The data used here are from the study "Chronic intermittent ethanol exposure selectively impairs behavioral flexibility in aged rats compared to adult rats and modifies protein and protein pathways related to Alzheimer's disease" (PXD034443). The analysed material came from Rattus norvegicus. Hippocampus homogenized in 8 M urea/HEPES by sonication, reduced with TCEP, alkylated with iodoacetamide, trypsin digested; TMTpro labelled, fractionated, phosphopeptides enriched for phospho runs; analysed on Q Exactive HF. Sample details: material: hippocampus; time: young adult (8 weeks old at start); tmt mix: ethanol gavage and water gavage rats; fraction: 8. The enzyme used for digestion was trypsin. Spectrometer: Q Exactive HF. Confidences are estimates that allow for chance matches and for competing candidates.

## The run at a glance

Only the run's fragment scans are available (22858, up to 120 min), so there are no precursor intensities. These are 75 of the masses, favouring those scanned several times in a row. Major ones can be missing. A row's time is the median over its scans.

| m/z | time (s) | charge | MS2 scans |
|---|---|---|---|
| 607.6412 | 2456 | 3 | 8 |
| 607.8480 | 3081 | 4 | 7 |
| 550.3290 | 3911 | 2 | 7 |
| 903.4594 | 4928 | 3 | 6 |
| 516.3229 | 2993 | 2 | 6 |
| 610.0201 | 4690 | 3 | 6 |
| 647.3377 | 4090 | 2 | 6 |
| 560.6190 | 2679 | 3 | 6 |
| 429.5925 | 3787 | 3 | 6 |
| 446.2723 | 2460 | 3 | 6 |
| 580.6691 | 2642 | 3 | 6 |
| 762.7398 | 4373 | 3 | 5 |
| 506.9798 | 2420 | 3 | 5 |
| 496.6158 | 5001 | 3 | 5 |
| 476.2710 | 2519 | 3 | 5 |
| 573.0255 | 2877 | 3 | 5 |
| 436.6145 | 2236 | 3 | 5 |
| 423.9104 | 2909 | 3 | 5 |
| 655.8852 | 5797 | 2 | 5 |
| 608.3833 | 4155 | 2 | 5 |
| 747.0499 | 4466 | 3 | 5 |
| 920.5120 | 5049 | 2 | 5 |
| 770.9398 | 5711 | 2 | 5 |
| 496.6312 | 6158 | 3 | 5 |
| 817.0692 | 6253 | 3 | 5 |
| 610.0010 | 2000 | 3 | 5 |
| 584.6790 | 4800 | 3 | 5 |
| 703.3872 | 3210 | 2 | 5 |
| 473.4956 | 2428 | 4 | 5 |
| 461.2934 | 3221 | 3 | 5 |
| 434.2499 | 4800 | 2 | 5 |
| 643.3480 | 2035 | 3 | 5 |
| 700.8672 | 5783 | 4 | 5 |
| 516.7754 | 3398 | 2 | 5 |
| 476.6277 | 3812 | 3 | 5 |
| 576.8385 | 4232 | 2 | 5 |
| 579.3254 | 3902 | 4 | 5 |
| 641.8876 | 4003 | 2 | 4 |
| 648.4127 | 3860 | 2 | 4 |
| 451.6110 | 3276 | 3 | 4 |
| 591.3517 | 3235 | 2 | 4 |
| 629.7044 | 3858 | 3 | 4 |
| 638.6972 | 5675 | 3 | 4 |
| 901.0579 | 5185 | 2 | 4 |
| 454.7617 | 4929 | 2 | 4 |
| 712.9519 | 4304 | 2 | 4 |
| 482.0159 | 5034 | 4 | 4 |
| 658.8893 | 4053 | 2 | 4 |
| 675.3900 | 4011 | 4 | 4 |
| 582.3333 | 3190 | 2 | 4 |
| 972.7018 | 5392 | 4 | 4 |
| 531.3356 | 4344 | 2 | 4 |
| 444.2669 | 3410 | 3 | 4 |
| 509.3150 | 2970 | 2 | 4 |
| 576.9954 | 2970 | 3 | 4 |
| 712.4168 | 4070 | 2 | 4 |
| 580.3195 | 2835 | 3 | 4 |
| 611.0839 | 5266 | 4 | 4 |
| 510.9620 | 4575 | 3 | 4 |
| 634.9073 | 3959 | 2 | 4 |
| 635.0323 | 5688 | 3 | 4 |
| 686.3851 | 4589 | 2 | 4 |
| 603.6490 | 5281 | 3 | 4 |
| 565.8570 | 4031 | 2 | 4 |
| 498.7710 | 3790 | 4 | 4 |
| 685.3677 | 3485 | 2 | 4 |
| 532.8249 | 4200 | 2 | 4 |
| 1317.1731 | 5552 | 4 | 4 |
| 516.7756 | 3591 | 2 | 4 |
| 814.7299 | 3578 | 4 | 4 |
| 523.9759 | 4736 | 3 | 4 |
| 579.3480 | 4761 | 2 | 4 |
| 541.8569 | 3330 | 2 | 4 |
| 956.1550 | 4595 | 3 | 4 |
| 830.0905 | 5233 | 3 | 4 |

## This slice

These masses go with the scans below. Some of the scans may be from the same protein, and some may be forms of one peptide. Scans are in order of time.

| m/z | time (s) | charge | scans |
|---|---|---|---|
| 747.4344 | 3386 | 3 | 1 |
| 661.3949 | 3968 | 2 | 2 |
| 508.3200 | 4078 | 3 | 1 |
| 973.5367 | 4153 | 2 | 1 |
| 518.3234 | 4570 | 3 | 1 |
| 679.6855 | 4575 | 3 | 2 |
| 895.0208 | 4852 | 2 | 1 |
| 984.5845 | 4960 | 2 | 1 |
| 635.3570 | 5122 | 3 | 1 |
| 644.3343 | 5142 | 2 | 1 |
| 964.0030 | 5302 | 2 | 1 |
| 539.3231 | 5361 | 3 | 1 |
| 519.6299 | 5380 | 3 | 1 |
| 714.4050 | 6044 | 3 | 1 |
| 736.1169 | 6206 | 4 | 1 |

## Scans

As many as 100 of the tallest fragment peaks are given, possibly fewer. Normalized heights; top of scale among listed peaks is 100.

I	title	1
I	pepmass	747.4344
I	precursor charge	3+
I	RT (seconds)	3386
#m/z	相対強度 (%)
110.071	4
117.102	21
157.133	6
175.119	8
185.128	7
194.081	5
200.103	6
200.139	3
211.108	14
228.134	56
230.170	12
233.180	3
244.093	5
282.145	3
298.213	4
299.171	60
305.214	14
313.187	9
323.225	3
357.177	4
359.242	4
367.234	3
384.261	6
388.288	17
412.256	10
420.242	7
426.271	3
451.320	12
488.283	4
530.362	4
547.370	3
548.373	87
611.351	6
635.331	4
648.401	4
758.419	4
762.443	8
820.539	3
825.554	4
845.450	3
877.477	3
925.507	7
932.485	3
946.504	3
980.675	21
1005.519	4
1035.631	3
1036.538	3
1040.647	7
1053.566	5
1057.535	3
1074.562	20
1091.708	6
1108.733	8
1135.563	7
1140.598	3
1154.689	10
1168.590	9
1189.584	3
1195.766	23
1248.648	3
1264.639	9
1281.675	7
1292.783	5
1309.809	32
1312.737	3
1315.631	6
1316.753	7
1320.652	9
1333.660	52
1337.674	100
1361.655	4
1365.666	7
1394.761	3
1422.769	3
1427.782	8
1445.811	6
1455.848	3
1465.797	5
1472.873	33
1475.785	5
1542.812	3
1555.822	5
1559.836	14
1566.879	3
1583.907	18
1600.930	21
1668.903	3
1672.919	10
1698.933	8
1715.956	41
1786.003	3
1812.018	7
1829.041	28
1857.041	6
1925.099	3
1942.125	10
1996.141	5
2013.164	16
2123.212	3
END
Putative peptide: VQALLDQYNSQK[+304.2071]PK[+304.2071], 0.99
From: Catalase (Cat, P04762)
Assignments:
* 548.373 = y2
* 299.171 = b3
* 228.134 = b2
* 1715.956 = y9
* 1472.873 = y7
* 1309.809 = y6
* 1829.041 = y10
* 1195.766 = y5
* 1600.930 = y8
* 980.675 = y3
* 1583.907 = y8-NH3
* 2013.164 = y12
* 305.214 = tag ion
* 211.108 = b2-NH3
* 451.320 = y1
* 412.256 = b4
* 1942.125 = y11
* 313.187 = internal-QAL
* 1108.733 = y4
* 1698.933 = y9-NH3
* 762.443 = internal-NSQK[+304.2071]
* 1812.018 = y10-NH3
* 185.128 = internal-AL
* 157.133 = internal-AL-CO
* 200.103 = internal-QA
* 384.261 = a4
* 1091.708 = y4-NH3
* 244.093 = internal-DQ
* 1996.141 = y12-NH3
* 1292.783 = y6-NH3
* 298.213 = internal-ALL
* 530.362 = y2-H2O
* 648.401 = internal-SQK[+304.2071]
* 357.177 = internal-LDQ
* 282.145 = b3-NH3
* 200.139 = a2
* 1455.848 = y7-NH3
* 1925.099 = y11-NH3
* 426.271 = internal-QALL
* 2123.212 = y13-H2O

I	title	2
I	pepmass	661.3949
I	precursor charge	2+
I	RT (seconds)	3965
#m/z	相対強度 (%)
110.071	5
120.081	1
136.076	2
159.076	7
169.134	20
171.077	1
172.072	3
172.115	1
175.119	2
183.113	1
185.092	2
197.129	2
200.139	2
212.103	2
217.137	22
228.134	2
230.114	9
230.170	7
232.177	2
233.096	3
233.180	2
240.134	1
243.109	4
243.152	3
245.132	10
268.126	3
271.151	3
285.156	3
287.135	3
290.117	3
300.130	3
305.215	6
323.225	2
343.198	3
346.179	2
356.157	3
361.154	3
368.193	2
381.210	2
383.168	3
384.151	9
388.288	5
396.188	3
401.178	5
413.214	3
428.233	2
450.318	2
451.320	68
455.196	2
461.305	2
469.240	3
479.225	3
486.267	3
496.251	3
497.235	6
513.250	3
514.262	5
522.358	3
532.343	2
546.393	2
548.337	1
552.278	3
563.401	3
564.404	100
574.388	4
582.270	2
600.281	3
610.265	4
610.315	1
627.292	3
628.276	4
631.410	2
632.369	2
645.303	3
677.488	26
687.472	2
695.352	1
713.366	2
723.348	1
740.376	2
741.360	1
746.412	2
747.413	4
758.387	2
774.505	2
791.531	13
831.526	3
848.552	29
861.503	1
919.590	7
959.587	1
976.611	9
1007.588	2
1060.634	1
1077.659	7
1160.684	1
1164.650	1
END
Putative peptide: LMTGAGNILK[+304.2071], 0.99
From: Sodium/calcium exchanger 1 (Slc8a1, Q01728)
Assignments:
* 564.404 = y2
* 451.320 = y1
* 848.552 = y5
* 677.488 = y3
* 217.137 = a2
* 791.531 = y4
* 245.132 = b2
* 230.114 = internal-TGA
* 976.611 = y7
* 1077.659 = y8
* 919.590 = y6
* 159.076 = internal-TG
* 305.215 = tag ion
* 628.276 = b7-NH3
* 243.109 = internal-AGN
* 233.096 = internal-MT
* 645.303 = b7
* 300.130 = internal-GAGN
* 285.156 = internal-GNI
* 627.292 = b7-H2O
* 361.154 = internal-MTGA
* 290.117 = internal-MTG
* 172.072 = internal-GN
* 513.250 = b6-H2O
* 831.526 = y5-NH3
* 287.135 = internal-TGAG
* 346.179 = b3
* 200.139 = internal-NI-CO
* 740.376 = b8-H2O
* 758.387 = b8
* 212.103 = internal-TGA-H2O
* 546.393 = y2-H2O
* 774.505 = y4-NH3
* 228.134 = internal-NI
* 959.587 = y7-NH3
* 1060.634 = y8-NH3
* 741.360 = b8-NH3

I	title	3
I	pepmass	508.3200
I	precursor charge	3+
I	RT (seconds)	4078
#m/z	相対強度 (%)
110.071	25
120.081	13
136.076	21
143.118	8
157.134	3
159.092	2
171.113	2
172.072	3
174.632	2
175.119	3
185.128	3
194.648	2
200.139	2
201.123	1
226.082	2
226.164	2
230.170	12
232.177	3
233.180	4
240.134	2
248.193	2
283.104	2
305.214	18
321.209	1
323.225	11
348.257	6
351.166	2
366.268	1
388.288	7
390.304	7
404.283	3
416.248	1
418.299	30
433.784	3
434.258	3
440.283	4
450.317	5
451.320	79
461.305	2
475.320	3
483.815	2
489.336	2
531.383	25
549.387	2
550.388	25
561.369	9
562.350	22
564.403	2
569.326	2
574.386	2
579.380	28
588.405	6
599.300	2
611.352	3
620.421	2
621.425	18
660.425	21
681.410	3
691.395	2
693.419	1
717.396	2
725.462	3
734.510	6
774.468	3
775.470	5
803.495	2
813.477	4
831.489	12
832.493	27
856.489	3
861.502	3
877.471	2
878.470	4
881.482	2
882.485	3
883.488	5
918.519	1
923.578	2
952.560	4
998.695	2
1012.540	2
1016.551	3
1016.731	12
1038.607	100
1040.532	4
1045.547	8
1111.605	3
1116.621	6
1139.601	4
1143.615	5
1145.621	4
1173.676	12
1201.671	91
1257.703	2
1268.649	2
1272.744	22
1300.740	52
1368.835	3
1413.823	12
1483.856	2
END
Putative peptide: [+304.2071]-IIENGIQK[+304.2071], 0.95
From: E3 ubiquitin-protein ligase MGRN1 (Mgrn1, Q5XIQ4)
Assignments:
* 451.320 = y1
* 418.299 = b1
* 579.380 = y2
* 531.383 = b2
* 562.350 = y2-NH3
* 660.425 = b3
* 305.214 = tag ion
* 831.489 = b5
* 561.369 = y2-H2O
* 390.304 = a1
* 813.477 = b5-H2O
* 774.468 = b4
* 803.495 = a5
* 226.164 = y1^2

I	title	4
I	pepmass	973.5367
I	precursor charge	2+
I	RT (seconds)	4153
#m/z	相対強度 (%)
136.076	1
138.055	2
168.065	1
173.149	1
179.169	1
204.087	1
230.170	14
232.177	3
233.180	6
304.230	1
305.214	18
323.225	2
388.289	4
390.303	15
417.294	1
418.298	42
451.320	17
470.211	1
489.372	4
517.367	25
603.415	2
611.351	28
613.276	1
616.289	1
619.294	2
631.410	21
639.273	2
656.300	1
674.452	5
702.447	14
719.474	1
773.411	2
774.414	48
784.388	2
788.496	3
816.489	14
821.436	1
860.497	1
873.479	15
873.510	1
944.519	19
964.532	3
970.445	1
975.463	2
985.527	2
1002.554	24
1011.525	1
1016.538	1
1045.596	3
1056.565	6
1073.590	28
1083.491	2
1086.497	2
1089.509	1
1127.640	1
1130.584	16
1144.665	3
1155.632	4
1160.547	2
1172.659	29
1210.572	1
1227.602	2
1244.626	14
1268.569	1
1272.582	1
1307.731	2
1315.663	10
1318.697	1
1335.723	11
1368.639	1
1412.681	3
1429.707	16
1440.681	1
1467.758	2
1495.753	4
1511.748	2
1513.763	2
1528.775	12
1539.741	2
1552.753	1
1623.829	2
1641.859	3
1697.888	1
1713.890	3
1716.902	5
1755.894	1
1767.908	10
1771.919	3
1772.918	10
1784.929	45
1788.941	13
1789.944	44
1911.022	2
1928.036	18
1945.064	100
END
Putative peptide: [+304.2071]-LVNANGEAVYC[+57.0215]K[+304.2071], 0.99
From: Catalase (Cat, P04762)
Assignments:
* 774.414 = y3
* 418.298 = b1
* 1172.659 = b9
* 611.351 = y2
* 1073.590 = b8
* 517.367 = b2
* 1002.554 = b7
* 631.410 = b3
* 944.519 = y5
* 305.214 = tag ion
* 451.320 = y1
* 1130.584 = y7
* 1429.707 = y10
* 390.303 = a1
* 873.479 = y4
* 816.489 = b5
* 702.447 = b4
* 1244.626 = y8
* 1528.775 = y11
* 1335.723 = b10
* 1315.663 = y9
* 1056.565 = b8-NH3
* 674.452 = a4
* 1495.753 = b11
* 1155.632 = b9-NH3
* 489.372 = a2
* 1412.681 = y10-NH3
* 964.532 = precursor-H2O^2
* 1144.665 = a9
* 788.496 = a5
* 1045.596 = a8
* 985.527 = b7-NH3
* 603.415 = a3
* 1467.758 = a11
* 1227.602 = y8-NH3
* 1511.748 = y11-NH3
* 1307.731 = a10
* 1318.697 = b10-NH3
* 873.510 = b6
* 136.076 = immonium Y

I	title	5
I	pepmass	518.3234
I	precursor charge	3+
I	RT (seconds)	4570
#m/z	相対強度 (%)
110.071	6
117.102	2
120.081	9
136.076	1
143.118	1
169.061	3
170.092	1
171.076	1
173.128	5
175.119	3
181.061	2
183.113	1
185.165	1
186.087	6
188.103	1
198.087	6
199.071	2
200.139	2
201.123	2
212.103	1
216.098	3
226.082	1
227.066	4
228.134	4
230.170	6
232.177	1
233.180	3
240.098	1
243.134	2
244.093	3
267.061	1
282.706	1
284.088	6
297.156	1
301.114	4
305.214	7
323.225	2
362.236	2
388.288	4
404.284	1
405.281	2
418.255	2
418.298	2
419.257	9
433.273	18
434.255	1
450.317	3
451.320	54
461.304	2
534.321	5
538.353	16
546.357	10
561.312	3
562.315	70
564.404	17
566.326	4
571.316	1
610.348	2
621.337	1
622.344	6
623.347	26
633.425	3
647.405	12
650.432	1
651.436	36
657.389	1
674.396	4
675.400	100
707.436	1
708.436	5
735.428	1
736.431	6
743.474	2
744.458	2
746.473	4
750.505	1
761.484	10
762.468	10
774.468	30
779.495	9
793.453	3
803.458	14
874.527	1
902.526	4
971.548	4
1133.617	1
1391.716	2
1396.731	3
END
Putative peptide: [+304.2071]-GAELVQSLK[+304.2071], 0.99
From: SNF-related serine/threonine-protein kinase (Snrk, Q63553)
Assignments:
* 675.400 = b4
* 562.315 = b3
* 451.320 = y1
* 651.436 = y3
* 774.468 = b5
* 433.273 = b2
* 564.404 = y2
* 647.405 = a4
* 761.484 = y4-H2O
* 762.468 = y4-NH3
* 779.495 = y4
* 305.214 = tag ion
* 198.087 = internal-QS-H2O
* 173.128 = internal-SL-CO
* 534.321 = a3
* 902.526 = b6
* 971.548 = b7-H2O
* 746.473 = a5
* 228.134 = internal-VQ
* 633.425 = y3-H2O
* 216.098 = internal-QS
* 362.236 = b1
* 405.281 = a2
* 243.134 = internal-EL
* 200.139 = internal-VQ-CO
* 201.123 = internal-SL
* 282.706 = y2^2
* 874.527 = a6
* 657.389 = b4-H2O
* 188.103 = internal-QS-CO
* 183.113 = internal-SL-H2O

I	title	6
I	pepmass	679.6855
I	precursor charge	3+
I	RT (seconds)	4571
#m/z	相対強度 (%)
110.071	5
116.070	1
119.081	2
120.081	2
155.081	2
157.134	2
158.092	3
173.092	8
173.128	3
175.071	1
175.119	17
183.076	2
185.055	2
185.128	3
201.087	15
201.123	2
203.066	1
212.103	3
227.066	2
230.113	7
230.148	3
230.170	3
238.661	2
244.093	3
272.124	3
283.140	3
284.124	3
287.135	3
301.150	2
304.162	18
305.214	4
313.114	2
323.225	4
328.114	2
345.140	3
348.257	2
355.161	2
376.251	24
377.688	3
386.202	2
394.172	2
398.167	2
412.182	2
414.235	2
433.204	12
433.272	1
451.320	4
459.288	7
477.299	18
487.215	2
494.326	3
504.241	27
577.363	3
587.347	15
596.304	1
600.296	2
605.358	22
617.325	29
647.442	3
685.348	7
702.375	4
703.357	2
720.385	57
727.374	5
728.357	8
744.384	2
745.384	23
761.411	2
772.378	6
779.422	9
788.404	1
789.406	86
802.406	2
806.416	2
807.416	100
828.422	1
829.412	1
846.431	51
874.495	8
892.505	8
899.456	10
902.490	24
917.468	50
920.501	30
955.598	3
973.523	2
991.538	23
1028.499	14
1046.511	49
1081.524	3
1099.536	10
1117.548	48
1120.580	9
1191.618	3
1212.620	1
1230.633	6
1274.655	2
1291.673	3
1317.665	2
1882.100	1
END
Putative peptide: [+304.2071]-ATQDSLAEATQLAEER, 0.99
From: ATP-binding cassette sub-family B member 10, mitochondrial (Abcb10, Q5FVL8)
Assignments:
* 807.416 = b5
* 789.406 = b5-H2O
* 720.385 = b4
* 846.431 = y7
* 917.468 = y8
* 1046.511 = y9
* 1117.548 = y10
* 920.501 = b6
* 617.325 = y5
* 504.241 = y4
* 902.490 = b6-H2O
* 376.251 = b1
* 745.384 = y6
* 991.538 = b7
* 605.358 = b3
* 304.162 = y2
* 477.299 = b2
* 175.119 = y1
* 201.087 = internal-AE
* 587.347 = b3-H2O
* 1028.499 = y9-H2O
* 433.204 = y3
* 1099.536 = y10-H2O
* 899.456 = y8-H2O
* 1120.580 = b8
* 779.422 = a5
* 728.357 = y6-NH3
* 892.505 = a6
* 173.092 = internal-AT
* 459.288 = b2-H2O
* 230.113 = internal-TQ
* 1230.633 = y11
* 727.374 = y6-H2O
* 702.375 = b4-H2O
* 305.214 = tag ion
* 283.140 = internal-ATQ-H2O
* 345.140 = internal-TQD
* 185.128 = internal-LA
* 287.135 = y2-NH3
* 244.093 = internal-QD
* 577.363 = a3
* 212.103 = internal-TQ-H2O
* 272.124 = internal-AEA
* 158.092 = y1-NH3
* 1191.618 = b9
* 173.128 = internal-SL-CO
* 155.081 = internal-AT-H2O
* 703.357 = b4-NH3
* 301.150 = internal-ATQ
* 487.215 = y4-NH3
* 185.055 = internal-DS-H2O
* 973.523 = b7-H2O
* 183.076 = internal-AE-H2O
* 157.134 = internal-LA-CO
* 348.257 = a1
* 1317.665 = y12
* 1274.655 = b10-H2O
* 201.123 = internal-SL
* 414.235 = internal-ATQL
* 600.296 = y5-NH3
* 175.071 = internal-DS-CO
* 203.066 = internal-DS
* 829.412 = y7-NH3
* 828.422 = y7-H2O
* 1212.620 = y11-H2O

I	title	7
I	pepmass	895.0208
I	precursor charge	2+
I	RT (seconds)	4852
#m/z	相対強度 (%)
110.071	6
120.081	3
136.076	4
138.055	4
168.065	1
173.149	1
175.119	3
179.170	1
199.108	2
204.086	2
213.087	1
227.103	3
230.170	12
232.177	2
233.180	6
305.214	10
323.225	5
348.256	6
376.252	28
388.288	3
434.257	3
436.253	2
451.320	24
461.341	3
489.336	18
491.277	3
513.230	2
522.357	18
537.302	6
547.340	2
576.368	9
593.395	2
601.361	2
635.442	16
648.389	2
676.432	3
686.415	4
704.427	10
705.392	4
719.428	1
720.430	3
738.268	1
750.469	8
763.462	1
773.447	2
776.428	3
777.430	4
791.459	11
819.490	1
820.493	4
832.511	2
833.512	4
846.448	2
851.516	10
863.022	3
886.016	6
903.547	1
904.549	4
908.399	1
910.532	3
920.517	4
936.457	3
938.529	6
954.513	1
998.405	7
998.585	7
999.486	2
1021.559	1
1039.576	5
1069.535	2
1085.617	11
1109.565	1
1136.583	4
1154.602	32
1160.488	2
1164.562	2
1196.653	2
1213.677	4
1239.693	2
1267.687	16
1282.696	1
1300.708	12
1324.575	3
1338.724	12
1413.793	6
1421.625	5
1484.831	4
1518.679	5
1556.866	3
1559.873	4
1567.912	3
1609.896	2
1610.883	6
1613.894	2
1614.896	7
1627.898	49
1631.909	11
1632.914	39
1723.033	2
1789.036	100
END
Putative peptide: [+304.2071]-AISQSFTDIAK[+304.2071], 0.99
From: Phospholipid phosphatase 3 (Plpp3, P97544)
Assignments:
* 1789.036 = precursor
* 1154.602 = b8
* 376.252 = b1
* 451.320 = y1
* 522.357 = y2
* 489.336 = b2
* 635.442 = y3
* 1267.687 = b9
* 1300.708 = y9
* 1338.724 = b10
* 1085.617 = y7
* 791.459 = b5
* 305.214 = tag ion
* 851.516 = y5
* 704.427 = b4
* 576.368 = b3
* 750.469 = y4
* 998.585 = y6
* 886.016 = precursor-H2O^2
* 1413.793 = y10
* 938.529 = b6
* 348.256 = a1
* 1039.576 = b7
* 833.512 = y5-H2O
* 1213.677 = y8
* 920.517 = b6-H2O
* 686.415 = b4-H2O
* 1136.583 = b8-H2O
* 461.341 = a2
* 910.532 = a6
* 676.432 = a4
* 120.081 = immonium F
* 773.447 = b5-H2O
* 1239.693 = a9
* 1196.653 = y8-NH3
* 763.462 = a5
* 1021.559 = b7-H2O
* 1282.696 = y9-H2O

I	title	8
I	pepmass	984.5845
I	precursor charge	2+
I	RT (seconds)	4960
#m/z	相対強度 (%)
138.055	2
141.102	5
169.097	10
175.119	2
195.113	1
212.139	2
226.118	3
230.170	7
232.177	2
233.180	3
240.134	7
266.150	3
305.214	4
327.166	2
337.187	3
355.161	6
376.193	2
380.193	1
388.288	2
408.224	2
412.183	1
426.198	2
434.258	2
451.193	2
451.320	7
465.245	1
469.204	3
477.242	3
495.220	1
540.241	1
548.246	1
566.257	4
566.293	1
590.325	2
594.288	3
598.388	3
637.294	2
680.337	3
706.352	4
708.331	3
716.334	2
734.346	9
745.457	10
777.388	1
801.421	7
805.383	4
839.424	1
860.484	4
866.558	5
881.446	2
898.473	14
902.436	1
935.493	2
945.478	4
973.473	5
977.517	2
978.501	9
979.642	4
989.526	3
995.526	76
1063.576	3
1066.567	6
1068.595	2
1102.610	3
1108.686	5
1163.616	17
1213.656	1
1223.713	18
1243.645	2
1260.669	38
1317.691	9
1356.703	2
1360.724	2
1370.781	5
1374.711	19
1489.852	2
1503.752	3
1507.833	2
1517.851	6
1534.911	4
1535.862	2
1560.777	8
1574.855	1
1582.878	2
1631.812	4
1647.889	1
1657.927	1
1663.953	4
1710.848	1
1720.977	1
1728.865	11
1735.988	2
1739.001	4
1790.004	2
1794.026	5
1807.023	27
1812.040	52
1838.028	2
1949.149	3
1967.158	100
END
Putative peptide: [+304.2071]-EK[+304.2071]LEDFFK[+304.2071], 0.90
From: Sorting nexin (Snx6, F7FPM8)
Assignments:
* 1223.713 = b5
* 745.457 = y3
* 451.320 = y1
* 1517.851 = b7
* 1108.686 = b4
* 866.558 = b2
* 1370.781 = b6
* 1534.911 = y7
* 305.214 = tag ion
* 979.642 = b3
* 860.484 = y4
* 989.526 = y5
* 598.388 = y2
* 1102.610 = y6
* 434.258 = b1
* 1489.852 = a7

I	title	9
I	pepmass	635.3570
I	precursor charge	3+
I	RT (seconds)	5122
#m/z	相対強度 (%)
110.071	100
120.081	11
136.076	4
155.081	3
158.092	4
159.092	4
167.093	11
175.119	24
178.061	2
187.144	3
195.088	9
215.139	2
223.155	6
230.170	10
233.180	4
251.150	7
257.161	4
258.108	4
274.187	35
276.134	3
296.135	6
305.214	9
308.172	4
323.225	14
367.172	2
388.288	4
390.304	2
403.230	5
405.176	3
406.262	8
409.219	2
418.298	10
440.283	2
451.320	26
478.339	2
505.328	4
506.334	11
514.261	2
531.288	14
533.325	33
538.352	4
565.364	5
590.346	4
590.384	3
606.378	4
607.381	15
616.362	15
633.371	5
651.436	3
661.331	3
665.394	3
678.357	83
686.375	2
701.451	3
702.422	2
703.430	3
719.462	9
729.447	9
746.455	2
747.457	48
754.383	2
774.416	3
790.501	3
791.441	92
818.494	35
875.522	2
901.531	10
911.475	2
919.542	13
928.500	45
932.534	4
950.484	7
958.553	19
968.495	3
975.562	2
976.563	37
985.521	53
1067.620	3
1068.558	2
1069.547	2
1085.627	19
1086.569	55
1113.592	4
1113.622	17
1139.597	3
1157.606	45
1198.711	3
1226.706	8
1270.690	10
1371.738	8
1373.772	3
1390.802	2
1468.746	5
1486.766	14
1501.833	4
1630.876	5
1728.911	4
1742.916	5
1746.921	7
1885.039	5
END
Putative peptide: [+304.2071]-LDTLATGHLFQEVR, 0.99
From: SNF-related serine/threonine-protein kinase (Snrk, Q63553)
Assignments:
* 110.071 = immonium H
* 791.441 = y6
* 678.357 = y5
* 1086.569 = y9
* 985.521 = y8
* 747.457 = b4
* 1157.606 = y10
* 928.500 = y7
* 976.563 = b7
* 818.494 = b5
* 274.187 = y2
* 533.325 = b2
* 175.119 = y1
* 1085.627 = a8
* 958.553 = b7-H2O
* 1113.622 = b8
* 616.362 = b3-H2O
* 1486.766 = y13
* 531.288 = y4
* 919.542 = b6
* 120.081 = immonium F
* 167.093 = internal-GH-CO
* 1270.690 = y11
* 418.298 = b1
* 901.531 = b6-H2O
* 195.088 = internal-GH
* 719.462 = a4
* 729.447 = b4-H2O
* 305.214 = tag ion
* 1226.706 = b9
* 1371.738 = y12
* 251.150 = internal-HL
* 223.155 = internal-HL-CO
* 296.135 = internal-TGH
* 403.230 = y3
* 1630.876 = b12
* 1468.746 = y13-H2O
* 158.092 = y1-NH3
* 606.378 = a3
* 308.172 = internal-GHL
* 505.328 = a2
* 257.161 = y2-NH3
* 258.108 = internal-QE
* 1501.833 = b11
* 1373.772 = b10
* 1198.711 = a9
* 968.495 = y8-NH3
* 405.176 = internal-FQE
* 661.331 = y5-NH3
* 1139.597 = y10-H2O
* 276.134 = internal-FQ
* 187.144 = internal-TL-CO
* 774.416 = y6-NH3
* 790.501 = a5
* 215.139 = internal-TL
* 686.375 = y12^2
* 1068.558 = y9-H2O
* 1069.547 = y9-NH3
* 390.304 = a1
* 409.219 = internal-TGHL
* 911.475 = y7-NH3
* 367.172 = internal-ATGH
* 514.261 = y4-NH3

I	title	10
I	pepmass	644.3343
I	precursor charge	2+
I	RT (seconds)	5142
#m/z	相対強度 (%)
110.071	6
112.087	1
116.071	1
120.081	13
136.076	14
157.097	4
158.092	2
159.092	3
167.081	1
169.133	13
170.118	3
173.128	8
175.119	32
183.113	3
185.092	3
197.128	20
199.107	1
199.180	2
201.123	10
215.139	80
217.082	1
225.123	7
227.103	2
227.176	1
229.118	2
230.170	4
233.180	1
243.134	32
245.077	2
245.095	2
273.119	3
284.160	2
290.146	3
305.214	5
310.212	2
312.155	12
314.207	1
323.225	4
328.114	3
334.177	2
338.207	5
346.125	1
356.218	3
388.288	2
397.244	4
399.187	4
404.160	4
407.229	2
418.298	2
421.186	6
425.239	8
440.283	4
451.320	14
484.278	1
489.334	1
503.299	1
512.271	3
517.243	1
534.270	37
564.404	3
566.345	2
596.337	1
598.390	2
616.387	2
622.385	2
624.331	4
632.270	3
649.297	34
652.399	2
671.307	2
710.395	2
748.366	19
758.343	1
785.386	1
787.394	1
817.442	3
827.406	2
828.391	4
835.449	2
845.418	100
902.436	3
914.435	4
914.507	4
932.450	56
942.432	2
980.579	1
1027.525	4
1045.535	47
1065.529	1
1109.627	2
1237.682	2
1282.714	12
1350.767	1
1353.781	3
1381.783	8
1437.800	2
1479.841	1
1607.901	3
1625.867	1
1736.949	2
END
Putative peptide: EILSPVDIMDR, 0.99
From: Phospholipid phosphatase 3 (Plpp3, P97544)
Assignments:
* 845.418 = y7
* 215.139 = a2
* 932.450 = y8
* 1045.535 = y9
* 534.270 = y4
* 649.297 = y5
* 175.119 = y1
* 243.134 = b2
* 197.128 = internal-PV
* 748.366 = y6
* 169.133 = internal-PV-CO
* 312.155 = internal-PVD
* 201.123 = internal-LS
* 173.128 = internal-LS-CO
* 425.239 = b4-H2O
* 225.123 = b2-H2O
* 421.186 = y3
* 338.207 = b3-H2O
* 399.187 = internal-SPVD
* 914.435 = y8-H2O
* 828.391 = y7-NH3
* 1027.525 = y9-H2O
* 404.160 = y3-NH3
* 157.097 = internal-SP-CO
* 397.244 = internal-LSPV
* 185.092 = internal-SP
* 356.218 = b3
* 273.119 = y2-NH3
* 183.113 = internal-LS-H2O
* 632.270 = y5-NH3
* 290.146 = y2
* 158.092 = y1-NH3
* 827.406 = y7-H2O
* 229.118 = internal-DI
* 671.307 = internal-PVDIMD
* 284.160 = internal-SPV
* 199.180 = internal-IL-CO
* 227.176 = internal-IL
* 517.243 = y4-NH3
* 314.207 = internal-ILS
* 112.087 = immonium R-NH3
* 167.081 = internal-SP-H2O

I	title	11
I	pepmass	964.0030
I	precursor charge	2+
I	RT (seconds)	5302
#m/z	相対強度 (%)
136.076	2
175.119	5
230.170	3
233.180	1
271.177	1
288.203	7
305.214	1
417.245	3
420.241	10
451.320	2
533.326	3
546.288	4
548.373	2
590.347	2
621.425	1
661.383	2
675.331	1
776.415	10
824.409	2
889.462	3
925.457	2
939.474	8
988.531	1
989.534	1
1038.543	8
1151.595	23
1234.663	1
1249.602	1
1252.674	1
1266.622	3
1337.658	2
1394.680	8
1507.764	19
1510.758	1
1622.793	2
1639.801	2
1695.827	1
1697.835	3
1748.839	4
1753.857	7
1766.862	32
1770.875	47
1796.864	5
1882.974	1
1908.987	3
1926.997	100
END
Putative peptide: [+304.2071]-DLGADYVLTEEELR, 0.99
From: Enoyl-[acyl-carrier-protein] reductase, mitochondrial (Mecr, Q9Z311)
Assignments:
* 1926.997 = precursor
* 1151.595 = y9
* 1507.764 = y13
* 420.241 = b1
* 776.415 = b5
* 1038.543 = b7
* 939.474 = b6
* 1394.680 = y12
* 288.203 = y2
* 175.119 = y1
* 546.288 = y4
* 889.462 = y7
* 1266.622 = y10
* 533.326 = b2
* 417.245 = y3
* 590.347 = b3
* 1337.658 = y11
* 136.076 = immonium Y
* 661.383 = b4
* 1639.801 = b12
* 1252.674 = b9
* 305.214 = tag ion
* 1234.663 = b9-H2O
* 675.331 = y5
* 1249.602 = y10-NH3
* 1510.758 = b11
* 271.177 = y2-NH3
* 989.534 = y8 M+1
* 988.531 = y8

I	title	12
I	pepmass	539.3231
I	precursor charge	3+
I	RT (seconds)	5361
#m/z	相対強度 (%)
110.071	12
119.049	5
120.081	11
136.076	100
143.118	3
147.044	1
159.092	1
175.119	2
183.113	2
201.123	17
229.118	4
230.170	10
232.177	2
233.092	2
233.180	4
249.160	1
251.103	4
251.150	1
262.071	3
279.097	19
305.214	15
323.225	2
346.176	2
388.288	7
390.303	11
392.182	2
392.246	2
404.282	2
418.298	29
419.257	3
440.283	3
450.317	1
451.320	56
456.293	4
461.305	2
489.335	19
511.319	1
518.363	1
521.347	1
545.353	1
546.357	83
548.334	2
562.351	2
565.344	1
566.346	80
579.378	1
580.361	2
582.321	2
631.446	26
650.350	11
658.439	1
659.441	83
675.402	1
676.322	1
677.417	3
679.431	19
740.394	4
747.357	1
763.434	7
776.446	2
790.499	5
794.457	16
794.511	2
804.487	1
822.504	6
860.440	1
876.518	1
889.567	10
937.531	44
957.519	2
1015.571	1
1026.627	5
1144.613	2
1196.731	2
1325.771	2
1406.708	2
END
Putative peptide: [+304.2071]-IAGLYDLDK[+304.2071], 0.99
From: SNF-related serine/threonine-protein kinase (Snrk, Q63553)
Assignments:
* 136.076 = immonium Y
* 546.357 = b3
* 659.441 = b4
* 566.346 = y2
* 451.320 = y1
* 937.531 = b6
* 418.298 = b1
* 631.446 = a4
* 679.431 = y3
* 279.097 = internal-YD
* 489.335 = b2
* 201.123 = internal-DL-CO
* 794.457 = y4
* 305.214 = tag ion
* 390.303 = a1
* 822.504 = b5
* 229.118 = internal-DL
* 251.103 = internal-YD-CO
* 776.446 = y4-H2O
* 548.334 = y2-H2O
* 794.511 = a5
* 957.519 = y5
* 392.182 = internal-LYD
* 804.487 = b5-H2O
* 518.363 = a3
Probably mixed in: [+304.2071]-VMDLIC[+57.0215]EK[+304.2071] (3+), giving y2 580.361, b3 650.350, y3 740.394, b4 763.434, b5 876.518

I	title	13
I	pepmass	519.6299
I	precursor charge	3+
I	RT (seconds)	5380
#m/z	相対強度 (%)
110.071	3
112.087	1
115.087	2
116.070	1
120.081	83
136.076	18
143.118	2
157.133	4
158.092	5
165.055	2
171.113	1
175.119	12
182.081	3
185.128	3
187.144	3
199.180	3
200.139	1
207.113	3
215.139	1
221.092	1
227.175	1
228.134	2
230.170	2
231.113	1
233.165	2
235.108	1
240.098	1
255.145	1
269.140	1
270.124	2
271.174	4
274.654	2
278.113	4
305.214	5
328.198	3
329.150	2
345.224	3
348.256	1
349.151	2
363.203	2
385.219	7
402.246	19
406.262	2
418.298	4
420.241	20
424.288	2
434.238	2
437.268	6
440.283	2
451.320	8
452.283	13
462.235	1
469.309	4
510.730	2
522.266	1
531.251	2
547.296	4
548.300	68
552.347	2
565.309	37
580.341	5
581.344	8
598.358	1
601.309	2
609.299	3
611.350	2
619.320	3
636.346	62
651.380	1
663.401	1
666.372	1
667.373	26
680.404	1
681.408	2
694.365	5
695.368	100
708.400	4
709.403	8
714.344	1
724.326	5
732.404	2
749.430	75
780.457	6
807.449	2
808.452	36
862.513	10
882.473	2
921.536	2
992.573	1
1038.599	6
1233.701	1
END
Putative peptide: [+304.2071]-DQFIIAYGGLR, 0.99
From: Sodium/hydrogen exchanger 1 (Slc9a1, P26431) (or a close relative)
Assignments:
* 695.368 = b3
* 120.081 = immonium F
* 749.430 = y7
* 548.300 = b2
* 636.346 = y6
* 565.309 = y5
* 808.452 = b4
* 667.373 = a3
* 420.241 = b1
* 402.246 = y4
* 136.076 = immonium Y
* 175.119 = y1
* 862.513 = y8
* 385.219 = y4-NH3
* 780.457 = a4
* 305.214 = tag ion
* 158.092 = y1-NH3
* 157.133 = internal-IA-CO
* 271.174 = y2-NH3
* 278.113 = internal-YGG
* 207.113 = internal-AY-CO
* 619.320 = y6-NH3
* 185.128 = internal-IA
* 328.198 = y3-NH3
* 345.224 = y3
* 199.180 = internal-II-CO
* 921.536 = b5
* 228.134 = internal-GGL
* 732.404 = y7-NH3
* 143.118 = internal-GL-CO
* 349.151 = internal-AYGG
* 112.087 = immonium R-NH3
* 227.175 = internal-II
* 992.573 = b6
* 171.113 = internal-GL
* 221.092 = internal-YG
* 235.108 = internal-AY

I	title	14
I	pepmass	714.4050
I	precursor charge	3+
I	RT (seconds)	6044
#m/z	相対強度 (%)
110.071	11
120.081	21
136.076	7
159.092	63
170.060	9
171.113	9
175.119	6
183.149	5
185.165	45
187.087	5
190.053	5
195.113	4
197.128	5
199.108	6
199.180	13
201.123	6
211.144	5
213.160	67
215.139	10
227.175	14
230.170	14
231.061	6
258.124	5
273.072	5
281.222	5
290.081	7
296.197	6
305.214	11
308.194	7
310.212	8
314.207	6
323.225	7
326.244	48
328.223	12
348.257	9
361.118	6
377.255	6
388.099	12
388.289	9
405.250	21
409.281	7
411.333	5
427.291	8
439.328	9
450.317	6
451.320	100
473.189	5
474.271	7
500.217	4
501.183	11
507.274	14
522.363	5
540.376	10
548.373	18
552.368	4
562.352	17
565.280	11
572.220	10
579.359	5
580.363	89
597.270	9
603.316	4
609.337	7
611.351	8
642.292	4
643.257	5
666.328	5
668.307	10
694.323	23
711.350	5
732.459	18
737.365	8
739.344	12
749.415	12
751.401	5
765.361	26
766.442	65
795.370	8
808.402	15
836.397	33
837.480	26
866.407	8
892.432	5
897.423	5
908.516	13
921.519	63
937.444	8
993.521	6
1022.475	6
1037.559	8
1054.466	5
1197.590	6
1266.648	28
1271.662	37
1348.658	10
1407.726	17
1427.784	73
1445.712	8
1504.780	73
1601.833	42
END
Putative peptide: VILITPPPLC[+57.0215]EAAWEK[+304.2071], 0.99
From: Isoamyl acetate-hydrolyzing esterase 1 homolog (Iah1, Q711G3)
Assignments:
* 451.320 = y1
* 580.363 = y2
* 1504.780 = y10
* 213.160 = b2
* 766.442 = y3
* 159.092 = immonium W
* 326.244 = b3
* 185.165 = a2
* 1601.833 = y11
* 837.480 = y4
* 694.323 = internal-PPPLC[+57.0215]E
* 405.250 = internal-PPPL
* 1407.726 = y9
* 562.352 = y2-H2O
* 227.175 = internal-IL
* 199.180 = internal-IL-CO
* 908.516 = y5
* 749.415 = y3-NH3
* 328.223 = internal-LIT
* 305.214 = tag ion
* 565.280 = internal-PPPLC[+57.0215]
* 540.376 = b5
* 668.307 = internal-PPLC[+57.0215]EA
* 215.139 = internal-IT
* 171.113 = internal-TP-CO
* 439.328 = b4
* 597.270 = internal-PPLC[+57.0215]E
* 310.212 = internal-LIT-H2O
* 1037.559 = y6
* 290.081 = internal-C[+57.0215]E
* 308.194 = internal-PPL
* 361.118 = internal-C[+57.0215]EA
* 199.108 = internal-TP
* 1197.590 = y7
* 197.128 = internal-IT-H2O
* 522.363 = b5-H2O
* 183.149 = internal-PL-CO
* 258.124 = internal-AW
* 411.333 = a4
* 211.144 = internal-PL
* 195.113 = internal-PP
* 642.292 = internal-PLC[+57.0215]EAA
* 500.217 = internal-PLC[+57.0215]E

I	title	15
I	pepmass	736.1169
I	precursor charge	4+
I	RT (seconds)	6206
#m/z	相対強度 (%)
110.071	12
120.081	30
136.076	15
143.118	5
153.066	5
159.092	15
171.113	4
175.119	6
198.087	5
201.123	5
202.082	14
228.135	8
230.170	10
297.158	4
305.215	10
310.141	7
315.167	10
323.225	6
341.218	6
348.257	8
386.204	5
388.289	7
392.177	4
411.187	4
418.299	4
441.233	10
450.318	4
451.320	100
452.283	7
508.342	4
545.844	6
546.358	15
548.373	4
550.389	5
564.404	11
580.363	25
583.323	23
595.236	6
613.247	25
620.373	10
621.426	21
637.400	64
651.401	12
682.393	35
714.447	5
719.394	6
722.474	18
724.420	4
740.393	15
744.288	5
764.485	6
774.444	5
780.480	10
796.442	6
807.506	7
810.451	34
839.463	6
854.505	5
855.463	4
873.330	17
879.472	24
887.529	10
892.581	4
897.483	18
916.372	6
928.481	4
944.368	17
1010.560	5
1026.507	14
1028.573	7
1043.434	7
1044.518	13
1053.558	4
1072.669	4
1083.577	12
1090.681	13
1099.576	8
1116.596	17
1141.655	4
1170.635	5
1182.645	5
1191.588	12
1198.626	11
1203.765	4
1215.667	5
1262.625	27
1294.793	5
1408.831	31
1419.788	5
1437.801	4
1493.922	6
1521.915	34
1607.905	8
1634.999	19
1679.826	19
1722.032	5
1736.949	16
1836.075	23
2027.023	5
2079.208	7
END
Putative peptide: [+304.2071]-FMVQSM[+15.9949]FAPPDTSDMEAVWK[+304.2071], 0.99
From: Vesicle-associated membrane protein-associated protein B (Vapb, Q9Z269)
Assignments:
* 451.320 = y1
* 637.400 = y2
* 682.393 = b3
* 810.451 = b4
* 120.081 = immonium F
* 1262.625 = b8
* 613.247 = internal-PPDTSD
* 879.472 = b5-H2O
* 583.323 = b2
* 1679.826 = y12
* 897.483 = b5
* 159.092 = immonium W
* 1026.507 = b6-H2O
* 1044.518 = b6
* 1191.588 = b7
* 1198.626 = b8-CH4SO
* 315.167 = internal-VQS
* 305.215 = tag ion
* 620.373 = y2-NH3
* 807.506 = y4
* 452.283 = b1
* 310.141 = internal-PPD
* 411.187 = internal-PPDT
* 297.158 = internal-VQS-H2O

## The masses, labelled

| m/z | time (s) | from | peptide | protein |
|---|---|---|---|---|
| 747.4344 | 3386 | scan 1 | VQALLDQYNSQK[+304.2071]PK[+304.2071] | Cat |
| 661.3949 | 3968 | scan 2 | LMTGAGNILK[+304.2071] | Slc8a1 |
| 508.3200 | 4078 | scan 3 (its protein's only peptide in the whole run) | [+304.2071]-IIENGIQK[+304.2071] | Mgrn1 (rests on one peptide) |
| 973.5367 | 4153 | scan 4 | [+304.2071]-LVNANGEAVYC[+57.0215]K[+304.2071] | Cat |
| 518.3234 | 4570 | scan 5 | [+304.2071]-GAELVQSLK[+304.2071] | Snrk |
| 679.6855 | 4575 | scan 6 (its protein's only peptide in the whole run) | [+304.2071]-ATQDSLAEATQLAEER | Abcb10 (rests on one peptide) |
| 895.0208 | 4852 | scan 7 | [+304.2071]-AISQSFTDIAK[+304.2071] | Plpp3 |
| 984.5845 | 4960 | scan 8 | [+304.2071]-EK[+304.2071]LEDFFK[+304.2071] | Snx6 |
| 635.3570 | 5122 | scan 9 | [+304.2071]-LDTLATGHLFQEVR | Snrk |
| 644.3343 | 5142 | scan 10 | EILSPVDIMDR | Plpp3 |
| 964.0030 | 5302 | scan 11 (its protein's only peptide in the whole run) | [+304.2071]-DLGADYVLTEEELR | Mecr (rests on one peptide) |
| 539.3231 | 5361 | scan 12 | [+304.2071]-IAGLYDLDK[+304.2071] | Snrk |
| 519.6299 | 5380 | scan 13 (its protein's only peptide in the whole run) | [+304.2071]-DQFIIAYGGLR | Slc9a1 (or a close relative) (rests on one peptide) |
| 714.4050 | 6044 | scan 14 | VILITPPPLC[+57.0215]EAAWEK[+304.2071] | Iah1 |
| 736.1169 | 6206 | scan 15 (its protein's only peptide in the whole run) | [+304.2071]-FMVQSM[+15.9949]FAPPDTSDMEAVWK[+304.2071] | Vapb (rests on one peptide) |

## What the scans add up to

- Scans 1 and 4: 2 peptides of Catalase (Cat, P04762). These scans cover residues 222-233 and 493-506 of its 527 residues.
- Scans 5, 9 and 12: 3 peptides of SNF-related serine/threonine-protein kinase (Snrk, Q63553). These scans cover residues 12-20, 52-65 and 641-649 of its 746 residues.
- Scans 7 and 10: 2 peptides of Phospholipid phosphatase 3 (Plpp3, P97544). These scans cover residues 139-149 and 295-305 of its 312 residues.